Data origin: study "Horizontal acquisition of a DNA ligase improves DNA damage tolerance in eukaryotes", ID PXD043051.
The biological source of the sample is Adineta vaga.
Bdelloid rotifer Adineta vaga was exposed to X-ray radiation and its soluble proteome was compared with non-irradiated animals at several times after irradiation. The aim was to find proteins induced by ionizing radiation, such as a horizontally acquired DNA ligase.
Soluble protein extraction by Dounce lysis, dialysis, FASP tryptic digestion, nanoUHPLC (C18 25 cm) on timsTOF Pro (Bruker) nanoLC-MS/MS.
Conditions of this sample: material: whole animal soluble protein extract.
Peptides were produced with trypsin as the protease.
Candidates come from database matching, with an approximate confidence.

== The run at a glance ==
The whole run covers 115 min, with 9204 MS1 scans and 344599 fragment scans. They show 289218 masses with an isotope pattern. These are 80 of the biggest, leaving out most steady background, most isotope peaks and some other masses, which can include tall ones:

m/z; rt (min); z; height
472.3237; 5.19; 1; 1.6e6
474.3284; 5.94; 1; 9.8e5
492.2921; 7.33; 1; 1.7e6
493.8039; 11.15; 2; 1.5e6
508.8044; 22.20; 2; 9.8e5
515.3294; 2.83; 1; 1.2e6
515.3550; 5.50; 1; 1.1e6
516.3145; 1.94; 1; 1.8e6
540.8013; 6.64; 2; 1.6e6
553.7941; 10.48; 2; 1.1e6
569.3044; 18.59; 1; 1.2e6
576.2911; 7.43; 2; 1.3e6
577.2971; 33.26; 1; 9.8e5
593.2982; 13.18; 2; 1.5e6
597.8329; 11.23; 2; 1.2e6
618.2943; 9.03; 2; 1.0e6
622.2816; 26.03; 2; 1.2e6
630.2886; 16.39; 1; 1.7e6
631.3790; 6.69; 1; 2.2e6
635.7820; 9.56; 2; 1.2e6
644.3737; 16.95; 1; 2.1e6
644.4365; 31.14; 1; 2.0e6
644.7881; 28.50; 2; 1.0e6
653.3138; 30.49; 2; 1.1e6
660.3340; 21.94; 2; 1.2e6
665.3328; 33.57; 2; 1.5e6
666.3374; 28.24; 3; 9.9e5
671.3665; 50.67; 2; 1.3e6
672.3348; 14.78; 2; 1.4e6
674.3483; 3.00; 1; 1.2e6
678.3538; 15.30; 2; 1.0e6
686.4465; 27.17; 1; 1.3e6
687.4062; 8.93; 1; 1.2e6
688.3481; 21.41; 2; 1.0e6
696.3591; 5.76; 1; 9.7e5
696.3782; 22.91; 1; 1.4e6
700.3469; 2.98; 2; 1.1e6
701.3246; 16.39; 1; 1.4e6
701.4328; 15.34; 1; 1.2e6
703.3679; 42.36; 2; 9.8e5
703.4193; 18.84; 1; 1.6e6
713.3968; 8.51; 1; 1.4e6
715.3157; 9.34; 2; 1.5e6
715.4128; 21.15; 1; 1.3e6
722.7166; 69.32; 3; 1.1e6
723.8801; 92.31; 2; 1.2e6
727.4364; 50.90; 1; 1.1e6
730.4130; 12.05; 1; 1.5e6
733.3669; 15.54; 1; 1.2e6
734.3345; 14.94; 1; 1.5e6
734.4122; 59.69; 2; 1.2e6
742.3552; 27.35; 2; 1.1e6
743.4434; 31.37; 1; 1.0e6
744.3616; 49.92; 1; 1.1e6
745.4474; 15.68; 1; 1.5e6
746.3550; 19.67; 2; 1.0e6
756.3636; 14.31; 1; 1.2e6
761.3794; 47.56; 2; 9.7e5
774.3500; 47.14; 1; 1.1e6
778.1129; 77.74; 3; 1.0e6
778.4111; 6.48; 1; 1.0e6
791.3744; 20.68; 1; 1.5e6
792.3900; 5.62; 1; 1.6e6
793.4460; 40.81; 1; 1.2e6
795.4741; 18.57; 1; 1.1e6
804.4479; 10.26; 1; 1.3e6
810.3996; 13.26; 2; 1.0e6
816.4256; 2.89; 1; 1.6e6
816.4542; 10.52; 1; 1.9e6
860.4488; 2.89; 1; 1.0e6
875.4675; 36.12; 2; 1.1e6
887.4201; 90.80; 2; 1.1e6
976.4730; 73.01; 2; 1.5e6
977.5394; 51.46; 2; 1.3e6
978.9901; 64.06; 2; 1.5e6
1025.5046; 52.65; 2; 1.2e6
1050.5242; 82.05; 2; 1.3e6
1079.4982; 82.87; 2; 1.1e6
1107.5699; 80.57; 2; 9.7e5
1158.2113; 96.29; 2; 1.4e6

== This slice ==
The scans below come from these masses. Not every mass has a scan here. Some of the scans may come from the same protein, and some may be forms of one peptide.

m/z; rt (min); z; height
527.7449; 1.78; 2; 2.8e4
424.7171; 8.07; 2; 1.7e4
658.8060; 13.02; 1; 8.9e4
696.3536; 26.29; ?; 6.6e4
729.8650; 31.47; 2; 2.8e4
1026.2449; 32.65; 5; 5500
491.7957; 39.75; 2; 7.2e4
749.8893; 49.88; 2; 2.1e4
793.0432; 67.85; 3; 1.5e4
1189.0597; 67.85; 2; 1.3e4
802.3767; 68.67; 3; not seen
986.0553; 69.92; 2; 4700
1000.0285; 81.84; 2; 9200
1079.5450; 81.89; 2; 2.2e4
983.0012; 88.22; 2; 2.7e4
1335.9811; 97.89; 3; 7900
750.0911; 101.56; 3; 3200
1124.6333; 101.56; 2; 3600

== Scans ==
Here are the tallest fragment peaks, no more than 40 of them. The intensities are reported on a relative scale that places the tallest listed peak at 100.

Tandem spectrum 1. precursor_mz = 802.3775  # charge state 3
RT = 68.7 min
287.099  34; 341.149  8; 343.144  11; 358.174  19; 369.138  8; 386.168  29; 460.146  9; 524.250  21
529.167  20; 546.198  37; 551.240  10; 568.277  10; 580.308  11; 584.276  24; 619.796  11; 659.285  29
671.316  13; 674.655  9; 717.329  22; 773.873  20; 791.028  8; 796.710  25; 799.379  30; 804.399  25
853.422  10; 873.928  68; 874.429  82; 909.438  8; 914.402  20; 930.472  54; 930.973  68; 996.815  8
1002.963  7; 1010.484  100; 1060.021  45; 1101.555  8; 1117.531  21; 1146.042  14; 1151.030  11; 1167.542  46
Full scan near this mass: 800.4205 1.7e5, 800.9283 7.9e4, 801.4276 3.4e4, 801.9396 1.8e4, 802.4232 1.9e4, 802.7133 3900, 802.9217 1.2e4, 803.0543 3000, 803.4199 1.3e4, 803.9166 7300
Top candidate: NGDVC[+57.0215]ISILHEPGVDQFGYER
P(correct): 99%
Alternative assignments: n/a
Ions assigned:
ion	m/z
b3	287.10
a4	358.17
b4-NH3	369.14
b4	386.17
y4	524.25
b5-NH3	529.17
b5	546.20
y10 2+	584.28
b11 2+	619.80
b6	659.29
y5	671.32
y12 2+	717.33
y13 2+	773.87
p-NH3 3+	796.71
y6	799.38
y15 2+	873.93
y15 2+ isotope	874.43
y7	914.40
y16 2+	930.47
y16 2+ isotope	930.97
y17 2+	1010.48
y18 2+	1060.02
y19 2+	1117.53
y20 2+	1146.04
y10	1167.54

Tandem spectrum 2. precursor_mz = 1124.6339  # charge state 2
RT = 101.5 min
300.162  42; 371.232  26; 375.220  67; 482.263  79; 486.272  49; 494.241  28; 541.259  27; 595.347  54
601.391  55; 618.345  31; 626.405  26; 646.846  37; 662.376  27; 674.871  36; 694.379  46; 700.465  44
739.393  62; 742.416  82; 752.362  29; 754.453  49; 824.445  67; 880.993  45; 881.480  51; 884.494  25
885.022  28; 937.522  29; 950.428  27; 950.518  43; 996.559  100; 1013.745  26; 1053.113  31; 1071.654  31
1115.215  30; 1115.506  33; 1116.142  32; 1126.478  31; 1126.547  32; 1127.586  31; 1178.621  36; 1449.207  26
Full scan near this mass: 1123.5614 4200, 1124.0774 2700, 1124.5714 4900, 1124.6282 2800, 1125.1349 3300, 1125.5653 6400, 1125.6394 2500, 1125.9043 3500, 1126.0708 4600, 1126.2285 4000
Top candidate: [+42.0106]-TLPQLFAHIDGIEAVLILDK
P(correct): 99%
Alternative assignments: n/a
Ions assigned:
ion	m/z
y3	375.22
b4	482.26
int PQLF	486.27
b5	595.35
y5	601.39
b12 2+	674.87
y6	700.47
b13 2+	739.39
b6	742.42
b15 2+	824.45
b16 2+	880.99
b17 2+	937.52
b8	950.52
y18 2+	996.56
y19 2+	1053.11
b10	1178.62

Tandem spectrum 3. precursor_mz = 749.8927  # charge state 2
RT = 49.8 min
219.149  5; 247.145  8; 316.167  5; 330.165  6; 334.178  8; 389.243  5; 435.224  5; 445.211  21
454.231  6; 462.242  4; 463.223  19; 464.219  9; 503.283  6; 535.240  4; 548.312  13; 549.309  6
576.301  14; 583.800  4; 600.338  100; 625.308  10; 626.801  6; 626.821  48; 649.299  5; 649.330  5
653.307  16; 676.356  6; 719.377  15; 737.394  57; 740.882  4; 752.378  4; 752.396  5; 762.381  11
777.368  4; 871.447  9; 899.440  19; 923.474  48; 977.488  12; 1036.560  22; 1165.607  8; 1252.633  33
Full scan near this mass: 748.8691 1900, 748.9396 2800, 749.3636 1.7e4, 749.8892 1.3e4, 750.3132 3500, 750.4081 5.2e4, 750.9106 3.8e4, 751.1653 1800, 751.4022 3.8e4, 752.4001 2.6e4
Top candidate: FVSEIWHPNIEK
P(correct): 99%
Alternative assignments: n/a
Ions assigned:
ion	m/z
a2	219.15
b2	247.15
b3-H2O	316.17
int SEI	330.17
b3	334.18
y3	389.24
a4	435.22
b4-H2O	445.21
int PNIE	454.23
y7 2+	462.24
b4	463.22
y4	503.28
int WHPN	535.24
a5	548.31
b5	576.30
y5	600.34
y10 2+	626.82
y11 2+	676.36
y6-H2O	719.38
y6	737.39
p-H2O 2+	740.88
b6	762.38
a7	871.45
b7	899.44
y7	923.47
y8	1036.56
y9	1165.61
y10	1252.63

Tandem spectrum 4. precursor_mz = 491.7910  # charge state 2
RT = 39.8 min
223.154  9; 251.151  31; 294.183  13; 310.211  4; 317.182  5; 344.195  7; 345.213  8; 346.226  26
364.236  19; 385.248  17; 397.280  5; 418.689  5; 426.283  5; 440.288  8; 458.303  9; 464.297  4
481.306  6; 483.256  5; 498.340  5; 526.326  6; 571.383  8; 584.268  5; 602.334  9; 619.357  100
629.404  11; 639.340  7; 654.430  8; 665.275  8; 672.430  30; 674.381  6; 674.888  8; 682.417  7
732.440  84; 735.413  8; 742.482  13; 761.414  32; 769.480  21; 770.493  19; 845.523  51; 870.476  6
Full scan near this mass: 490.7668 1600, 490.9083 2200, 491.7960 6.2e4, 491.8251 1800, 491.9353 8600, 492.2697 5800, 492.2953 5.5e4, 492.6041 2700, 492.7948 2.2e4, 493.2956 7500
Top candidate: unknown

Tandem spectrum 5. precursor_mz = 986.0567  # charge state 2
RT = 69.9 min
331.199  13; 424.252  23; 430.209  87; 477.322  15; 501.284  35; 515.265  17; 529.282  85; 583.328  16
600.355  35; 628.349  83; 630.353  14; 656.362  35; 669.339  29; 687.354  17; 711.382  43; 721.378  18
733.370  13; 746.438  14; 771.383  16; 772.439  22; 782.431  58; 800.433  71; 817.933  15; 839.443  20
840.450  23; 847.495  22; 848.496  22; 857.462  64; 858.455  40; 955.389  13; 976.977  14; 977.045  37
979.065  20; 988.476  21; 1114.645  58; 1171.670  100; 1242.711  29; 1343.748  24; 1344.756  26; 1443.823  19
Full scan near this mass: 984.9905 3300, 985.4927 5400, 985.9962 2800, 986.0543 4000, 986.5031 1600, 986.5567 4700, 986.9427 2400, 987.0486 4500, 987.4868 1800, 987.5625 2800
Top candidate: IGVC[+57.0215]VVTAGPGLTNTVTAIK
P(correct): 90%
Alternative assignments: n/a
Ions assigned:
ion	m/z
b4	430.21
a5	501.28
b5	529.28
a6	600.36
b6	628.35
b7-H2O	711.38
y7	746.44
a8	772.44
b8-H2O	782.43
b8	800.43
b9-H2O	839.44
y8	847.50
y8 isotope	848.50
b9	857.46
p-H2O 2+	977.05
y11	1114.65
y12	1171.67
y13	1242.71
y14	1343.75
y14 isotope	1344.76

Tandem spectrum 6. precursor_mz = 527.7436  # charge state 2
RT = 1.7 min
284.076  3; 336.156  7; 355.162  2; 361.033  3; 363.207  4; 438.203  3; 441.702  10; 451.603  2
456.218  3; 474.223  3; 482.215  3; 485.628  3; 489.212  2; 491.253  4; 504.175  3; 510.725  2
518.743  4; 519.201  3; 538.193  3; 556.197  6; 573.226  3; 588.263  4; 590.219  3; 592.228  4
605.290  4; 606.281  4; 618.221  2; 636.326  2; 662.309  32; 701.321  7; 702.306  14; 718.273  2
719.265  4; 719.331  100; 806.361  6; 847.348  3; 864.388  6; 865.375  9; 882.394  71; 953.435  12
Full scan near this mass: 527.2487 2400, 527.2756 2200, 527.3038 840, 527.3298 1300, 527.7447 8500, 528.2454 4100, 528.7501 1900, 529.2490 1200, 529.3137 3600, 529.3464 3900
Top candidate: TFSNENNTK
P(correct): 70%
Alternative assignments: TAGYTQEER (5%); other (25%)
Ions assigned (first sequence):
ion	m/z
b3	336.16
p-H2O 2+	518.74
y5-NH3	588.26
y5	605.29
y6-H2O	701.32
y6-NH3	702.31
y6	719.33
y7	806.36
y8	953.44

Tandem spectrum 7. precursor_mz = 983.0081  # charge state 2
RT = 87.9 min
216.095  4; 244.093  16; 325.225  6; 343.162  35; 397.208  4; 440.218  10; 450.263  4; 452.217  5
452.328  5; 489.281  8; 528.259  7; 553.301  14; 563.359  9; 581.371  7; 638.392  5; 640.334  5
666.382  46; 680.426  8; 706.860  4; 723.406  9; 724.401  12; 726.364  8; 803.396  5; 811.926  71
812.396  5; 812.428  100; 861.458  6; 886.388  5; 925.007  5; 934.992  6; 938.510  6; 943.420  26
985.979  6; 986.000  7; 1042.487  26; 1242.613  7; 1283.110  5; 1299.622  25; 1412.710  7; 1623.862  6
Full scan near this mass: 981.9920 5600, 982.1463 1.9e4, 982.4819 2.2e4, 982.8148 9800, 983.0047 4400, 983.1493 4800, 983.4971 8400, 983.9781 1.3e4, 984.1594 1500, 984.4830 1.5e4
Top candidate: DQVPLLGSIVGC[+57.0215]SLEYSK
P(correct): 99%
Alternative assignments: n/a
Ions assigned:
ion	m/z
a2	216.10
b2	244.09
b3	343.16
y3	397.21
b4	440.22
b5	553.30
a6	638.39
b6	666.38
y13 2+	706.86
b7	723.41
y6	726.36
y15 2+	811.93
y15 2+ isotope	812.43
y16 2+	861.46
y7	886.39
y8	943.42
y9	1042.49
y11	1242.61
y12	1299.62
y13	1412.71

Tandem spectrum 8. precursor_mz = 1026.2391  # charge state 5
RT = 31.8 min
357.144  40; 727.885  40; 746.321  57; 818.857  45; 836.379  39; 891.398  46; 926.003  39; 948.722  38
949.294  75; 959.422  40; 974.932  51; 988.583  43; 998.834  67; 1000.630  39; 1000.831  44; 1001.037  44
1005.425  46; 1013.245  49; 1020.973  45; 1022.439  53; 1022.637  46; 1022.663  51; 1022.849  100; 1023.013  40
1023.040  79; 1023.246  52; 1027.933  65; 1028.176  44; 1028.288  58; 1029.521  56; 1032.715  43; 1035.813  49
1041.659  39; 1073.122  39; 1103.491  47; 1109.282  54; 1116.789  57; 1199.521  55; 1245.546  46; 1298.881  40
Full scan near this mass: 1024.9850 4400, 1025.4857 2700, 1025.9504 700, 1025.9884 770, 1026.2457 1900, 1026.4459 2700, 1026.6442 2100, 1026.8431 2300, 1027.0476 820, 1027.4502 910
Top candidate: no peptide assigned

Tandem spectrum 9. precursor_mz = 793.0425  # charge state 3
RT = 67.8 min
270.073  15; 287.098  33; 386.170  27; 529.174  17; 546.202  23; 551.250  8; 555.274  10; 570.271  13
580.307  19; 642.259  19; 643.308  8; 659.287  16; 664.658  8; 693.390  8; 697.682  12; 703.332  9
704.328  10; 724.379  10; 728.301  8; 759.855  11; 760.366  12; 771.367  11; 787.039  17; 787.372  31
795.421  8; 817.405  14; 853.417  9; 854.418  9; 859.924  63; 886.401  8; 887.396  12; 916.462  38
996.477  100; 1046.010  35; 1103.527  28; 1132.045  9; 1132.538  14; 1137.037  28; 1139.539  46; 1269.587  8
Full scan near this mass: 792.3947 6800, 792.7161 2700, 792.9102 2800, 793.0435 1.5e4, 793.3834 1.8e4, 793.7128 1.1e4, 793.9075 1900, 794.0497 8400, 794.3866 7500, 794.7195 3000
Top candidate: NGDVC[+57.0215]ISILHEPGVDQFGYEK
P(correct): 99%
Alternative assignments: n/a
Ions assigned:
ion	m/z
b3-NH3	270.07
b3	287.10
b4	386.17
b5-NH3	529.17
b5	546.20
b10 2+	555.27
y10 2+	570.27
b6-NH3	642.26
y5	643.31
b6	659.29
y18 3+	697.68
y12 2+	703.33
b7-H2O	728.30
y13 2+	759.86
y6	771.37
p-H2O 3+	787.04
p-NH3 3+	787.37
y15 2+	859.92
y7	886.40
y16 2+	916.46
y17 2+	996.48
y18 2+	1046.01
y19 2+	1103.53
y20 2+	1132.05
y20 2+ isotope	1132.54
y10	1139.54

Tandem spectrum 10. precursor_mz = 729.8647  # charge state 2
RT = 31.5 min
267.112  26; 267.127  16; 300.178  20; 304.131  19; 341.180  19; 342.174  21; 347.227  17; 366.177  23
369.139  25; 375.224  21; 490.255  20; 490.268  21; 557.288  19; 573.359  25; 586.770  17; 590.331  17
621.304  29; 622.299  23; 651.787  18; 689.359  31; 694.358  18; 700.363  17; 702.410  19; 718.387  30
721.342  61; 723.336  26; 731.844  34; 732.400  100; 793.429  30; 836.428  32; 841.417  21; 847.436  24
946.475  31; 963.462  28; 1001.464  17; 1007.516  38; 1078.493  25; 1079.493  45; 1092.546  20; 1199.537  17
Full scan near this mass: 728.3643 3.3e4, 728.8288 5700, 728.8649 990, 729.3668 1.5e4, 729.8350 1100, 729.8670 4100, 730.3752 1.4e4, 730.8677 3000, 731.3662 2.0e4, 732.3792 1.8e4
Top candidate: HEVNAAFAADAVSR as its M+1 isotope
P(correct): 65%
Alternative assignments: other (35%)
Ions assigned:
ion	m/z
b2	267.11
b3	366.18
b6	622.30
y7	689.36
y8	836.43
b11-H2O	1079.49
y11	1092.55

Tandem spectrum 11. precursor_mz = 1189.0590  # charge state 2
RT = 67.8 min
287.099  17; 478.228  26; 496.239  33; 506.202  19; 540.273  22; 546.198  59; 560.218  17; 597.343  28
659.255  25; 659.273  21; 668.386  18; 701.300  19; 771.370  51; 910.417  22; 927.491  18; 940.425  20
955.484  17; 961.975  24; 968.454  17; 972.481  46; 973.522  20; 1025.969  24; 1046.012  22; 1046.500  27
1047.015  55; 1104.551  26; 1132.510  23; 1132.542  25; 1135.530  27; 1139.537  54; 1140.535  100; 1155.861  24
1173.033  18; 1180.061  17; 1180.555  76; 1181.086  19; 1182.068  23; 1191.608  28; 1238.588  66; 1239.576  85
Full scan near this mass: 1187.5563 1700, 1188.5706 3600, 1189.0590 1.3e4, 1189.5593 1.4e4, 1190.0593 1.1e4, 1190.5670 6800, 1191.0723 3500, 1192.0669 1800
Same neutral mass as scan 9, in a different charge state and at about the same time. Recurring here: that scan's b3, b5, y6, y10 and y18 2+.
Top candidate: NGDVC[+57.0215]ISILHEPGVDQFGYEK
P(correct): 90%
Alternative assignments: n/a
Ions assigned:
ion	m/z
b3	287.10
y4-H2O	478.23
y4	496.24
b5	546.20
y6	771.37
b9	972.48
y18 2+	1046.01
y10	1139.54
p-H2O 2+	1180.06
p-NH3 2+	1180.56
b11	1238.59

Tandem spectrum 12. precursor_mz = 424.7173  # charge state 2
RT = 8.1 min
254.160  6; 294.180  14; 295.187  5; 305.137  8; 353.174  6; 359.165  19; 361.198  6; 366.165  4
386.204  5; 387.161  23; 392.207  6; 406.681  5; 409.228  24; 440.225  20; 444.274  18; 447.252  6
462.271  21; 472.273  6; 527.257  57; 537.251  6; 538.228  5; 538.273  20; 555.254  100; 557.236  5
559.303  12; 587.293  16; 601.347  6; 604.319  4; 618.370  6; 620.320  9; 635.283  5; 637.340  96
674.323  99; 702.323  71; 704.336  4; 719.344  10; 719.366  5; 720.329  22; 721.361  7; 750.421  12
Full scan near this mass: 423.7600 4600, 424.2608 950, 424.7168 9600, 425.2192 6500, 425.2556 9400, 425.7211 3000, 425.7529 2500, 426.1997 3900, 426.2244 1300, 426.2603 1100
Top candidate: DDRPAFK
P(correct): 90%
Alternative assignments: n/a
Ions assigned:
ion	m/z
y2	294.18
a3	359.17
b3	387.16
int DRPA	440.23
y4	462.27
a5	527.26
b5-NH3	538.23
b5	555.25
y5-NH3	601.35
y5	618.37
a6	674.32
b6	702.32

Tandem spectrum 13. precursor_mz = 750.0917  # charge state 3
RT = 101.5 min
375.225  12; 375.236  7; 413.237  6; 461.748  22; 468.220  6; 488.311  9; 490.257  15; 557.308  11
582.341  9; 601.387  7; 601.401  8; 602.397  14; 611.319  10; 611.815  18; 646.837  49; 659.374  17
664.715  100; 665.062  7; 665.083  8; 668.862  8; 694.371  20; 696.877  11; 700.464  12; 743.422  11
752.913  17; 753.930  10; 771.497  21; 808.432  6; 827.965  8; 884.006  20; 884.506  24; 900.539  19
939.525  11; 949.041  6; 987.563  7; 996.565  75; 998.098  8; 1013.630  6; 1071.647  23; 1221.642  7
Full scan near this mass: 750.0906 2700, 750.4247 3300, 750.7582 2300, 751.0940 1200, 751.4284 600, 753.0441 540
The same neutral mass as scan 2, at another charge and at about the same time. Recurring here: scan 2's y3, y5, y6 and y18 2+.
Top candidate: [+42.0106]-TLPQLFAHIDGIEAVLILDK
P(correct): 99%
Alternative assignments: n/a
Ions assigned:
ion	m/z
y3	375.23
int IEAV	413.24
y4	488.31
int PQLFA	557.31
y5	601.39
y18 3+	664.72
int PQLFAH	694.37
y6	700.46
y14 2+	753.93
y7	771.50
y16 2+	884.01
y16 2+ isotope	884.51
y8	900.54
y17-NH3 2+	939.53
y18-H2O 2+	987.56
y18 2+	996.57
y9	1013.63

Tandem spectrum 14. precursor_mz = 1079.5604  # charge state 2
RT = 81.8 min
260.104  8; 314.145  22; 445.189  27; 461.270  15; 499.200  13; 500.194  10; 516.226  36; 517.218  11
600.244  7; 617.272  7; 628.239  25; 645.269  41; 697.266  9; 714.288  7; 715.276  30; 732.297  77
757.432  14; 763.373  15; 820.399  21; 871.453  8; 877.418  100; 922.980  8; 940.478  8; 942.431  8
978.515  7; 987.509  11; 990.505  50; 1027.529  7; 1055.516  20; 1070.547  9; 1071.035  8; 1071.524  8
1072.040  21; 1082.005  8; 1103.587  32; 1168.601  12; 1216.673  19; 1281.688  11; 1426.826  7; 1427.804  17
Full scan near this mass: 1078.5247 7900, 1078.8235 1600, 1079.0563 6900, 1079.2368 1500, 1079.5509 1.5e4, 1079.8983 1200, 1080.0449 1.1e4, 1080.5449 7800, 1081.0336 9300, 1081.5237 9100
Top candidate: NAQMAESPLLLLGGC[+57.0215]AANLSK
P(correct): 50%
Alternative assignments: NAQMAESPLLLIGGC[+57.0215]AANLSK (50%)
Ions assigned (first sequence):
ion	m/z
int QM	260.10
b3	314.15
b4	445.19
y4	461.27
b5-NH3	499.20
b5	516.23
a6	617.27
b6-NH3	628.24
b6	645.27
b7-H2O	714.29
b7-NH3	715.28
b7	732.30
y15 2+	757.43
y7	763.37
y8	820.40
y9	877.42
y18 2+	922.98
b9	942.43
y19-NH3 2+	978.52
y10	990.51
a10	1027.53
b10	1055.52
p-H2O 2+	1070.55
p-NH3 2+	1071.04
y11	1103.59
b11	1168.60
y12	1216.67
b12	1281.69
y14	1426.83

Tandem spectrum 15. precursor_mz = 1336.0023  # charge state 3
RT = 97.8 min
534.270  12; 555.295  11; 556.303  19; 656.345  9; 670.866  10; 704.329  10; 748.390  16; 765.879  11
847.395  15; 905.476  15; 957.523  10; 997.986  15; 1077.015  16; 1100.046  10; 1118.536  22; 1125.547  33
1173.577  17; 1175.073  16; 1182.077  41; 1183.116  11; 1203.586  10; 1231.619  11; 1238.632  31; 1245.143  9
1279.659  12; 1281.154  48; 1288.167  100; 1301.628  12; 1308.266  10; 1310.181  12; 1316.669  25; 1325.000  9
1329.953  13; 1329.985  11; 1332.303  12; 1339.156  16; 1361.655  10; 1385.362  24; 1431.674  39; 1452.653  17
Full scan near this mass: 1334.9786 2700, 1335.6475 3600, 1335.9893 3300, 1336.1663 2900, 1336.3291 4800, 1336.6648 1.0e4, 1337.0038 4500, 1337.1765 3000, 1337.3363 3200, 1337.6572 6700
Top candidate: HPVEGISAGLIDESNPYAWNVILVGPTDTLYEGGFFK
P(correct): 60%
Alternative assignments: other (40%)
Ions assigned:
ion	m/z
y5	555.30
y14 2+	765.88
y7	847.40
b21 2+	1125.55
b22-NH3 2+	1173.58
b22 2+	1182.08
b23 2+	1238.63
b24-NH3 2+	1279.66
b24 2+	1288.17
b25 2+	1316.67
p-H2O 3+	1329.99
y13	1431.67

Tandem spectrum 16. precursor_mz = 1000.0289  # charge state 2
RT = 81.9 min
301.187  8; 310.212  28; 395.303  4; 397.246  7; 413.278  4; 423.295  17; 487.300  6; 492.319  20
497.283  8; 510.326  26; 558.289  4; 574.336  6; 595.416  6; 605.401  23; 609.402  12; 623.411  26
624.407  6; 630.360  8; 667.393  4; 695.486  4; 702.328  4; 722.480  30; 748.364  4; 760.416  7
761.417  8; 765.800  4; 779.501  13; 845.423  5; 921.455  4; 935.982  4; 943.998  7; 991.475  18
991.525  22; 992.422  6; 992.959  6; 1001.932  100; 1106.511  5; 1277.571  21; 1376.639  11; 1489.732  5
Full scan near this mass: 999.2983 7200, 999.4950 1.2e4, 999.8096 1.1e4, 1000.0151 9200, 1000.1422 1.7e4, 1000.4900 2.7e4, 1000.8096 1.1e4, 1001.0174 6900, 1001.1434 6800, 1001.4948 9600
Top candidate: IPVISIVGNDAC[+57.0215]WSQIAR
P(correct): 99%
Alternative assignments: n/a
Ions assigned:
ion	m/z
b3	310.21
a4	395.30
int PVIS	397.25
int VISI	413.28
b4	423.30
y4	487.30
b5-H2O	492.32
b5	510.33
y5	574.34
a6	595.42
b6-H2O	605.40
int PVISIV	609.40
b6	623.41
b7	722.48
y6	760.42
b8	779.50
y15 2+	845.42
y8	991.48
p-NH3 2+	991.53
y9	1106.51
y11	1277.57
y12	1376.64
y13	1489.73

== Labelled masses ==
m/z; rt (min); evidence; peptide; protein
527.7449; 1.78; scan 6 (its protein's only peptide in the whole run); TFSNENNTK (uncertain); Acyltransferase (A0A815F0A4), if the peptide is right (rests on one peptide)
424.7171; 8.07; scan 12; DDRPAFK; E2 ubiquitin-conjugating enzyme (A0A813SEI2)
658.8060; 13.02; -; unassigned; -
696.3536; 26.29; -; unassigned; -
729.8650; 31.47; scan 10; HEVNAAFAADAVSR as its M+1 isotope (uncertain); 2-hydroxyacyl-CoA lyase 2 (A0A816CAE4), if the peptide is right
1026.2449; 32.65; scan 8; unassigned; -
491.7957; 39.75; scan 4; unassigned; -
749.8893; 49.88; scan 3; FVSEIWHPNIEK; E2 ubiquitin-conjugating enzyme (A0A813SEI2)
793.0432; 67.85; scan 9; NGDVC[+57.0215]ISILHEPGVDQFGYEK; E2 ubiquitin-conjugating enzyme (A0A813SEI2)
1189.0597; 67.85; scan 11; NGDVC[+57.0215]ISILHEPGVDQFGYEK; E2 ubiquitin-conjugating enzyme (A0A813SEI2)
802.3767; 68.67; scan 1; NGDVC[+57.0215]ISILHEPGVDQFGYER; a variant or close relative of E2 ubiquitin-conjugating enzyme (A0A813SEI2)
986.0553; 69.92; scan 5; IGVC[+57.0215]VVTAGPGLTNTVTAIK; 2-hydroxyacyl-CoA lyase 2 (A0A816CAE4)
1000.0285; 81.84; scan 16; IPVISIVGNDAC[+57.0215]WSQIAR; 2-hydroxyacyl-CoA lyase 2 (A0A816CAE4)
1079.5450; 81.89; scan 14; NAQMAESPLLLLGGC[+57.0215]AANLSK (I or L uncertain); 2-hydroxyacyl-CoA lyase 2 (A0A816CAE4)
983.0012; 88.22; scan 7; DQVPLLGSIVGC[+57.0215]SLEYSK; 2-hydroxyacyl-CoA lyase 2 (A0A816CAE4)
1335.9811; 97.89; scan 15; HPVEGISAGLIDESNPYAWNVILVGPTDTLYEGGFFK (uncertain); E2 ubiquitin-conjugating enzyme (A0A813SEI2), if the peptide is right
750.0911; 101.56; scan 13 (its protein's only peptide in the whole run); [+42.0106]-TLPQLFAHIDGIEAVLILDK; Roadblock/LAMTOR2 domain-containing protein (A0A815WLI3) (rests on one peptide)
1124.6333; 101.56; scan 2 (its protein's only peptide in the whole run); [+42.0106]-TLPQLFAHIDGIEAVLILDK; Roadblock/LAMTOR2 domain-containing protein (A0A815WLI3) (rests on one peptide)

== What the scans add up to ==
- Scans 1, 3, 9, 11 and 12: 4 peptides of E2 ubiquitin-conjugating enzyme (EDS130_LOCUS4495, A0A813SEI2, Adineta ricciae) or of its close relatives. Scan 15 may belong here too.
- Scans 5, 7, 14 and 16: 4 peptides of 2-hydroxyacyl-CoA lyase 2 (XAT740_LOCUS50022, A0A816CAE4, Adineta ricciae). These scans cover residues 100-140 and 526-561 of its 620 residues. Scan 10 may belong here too.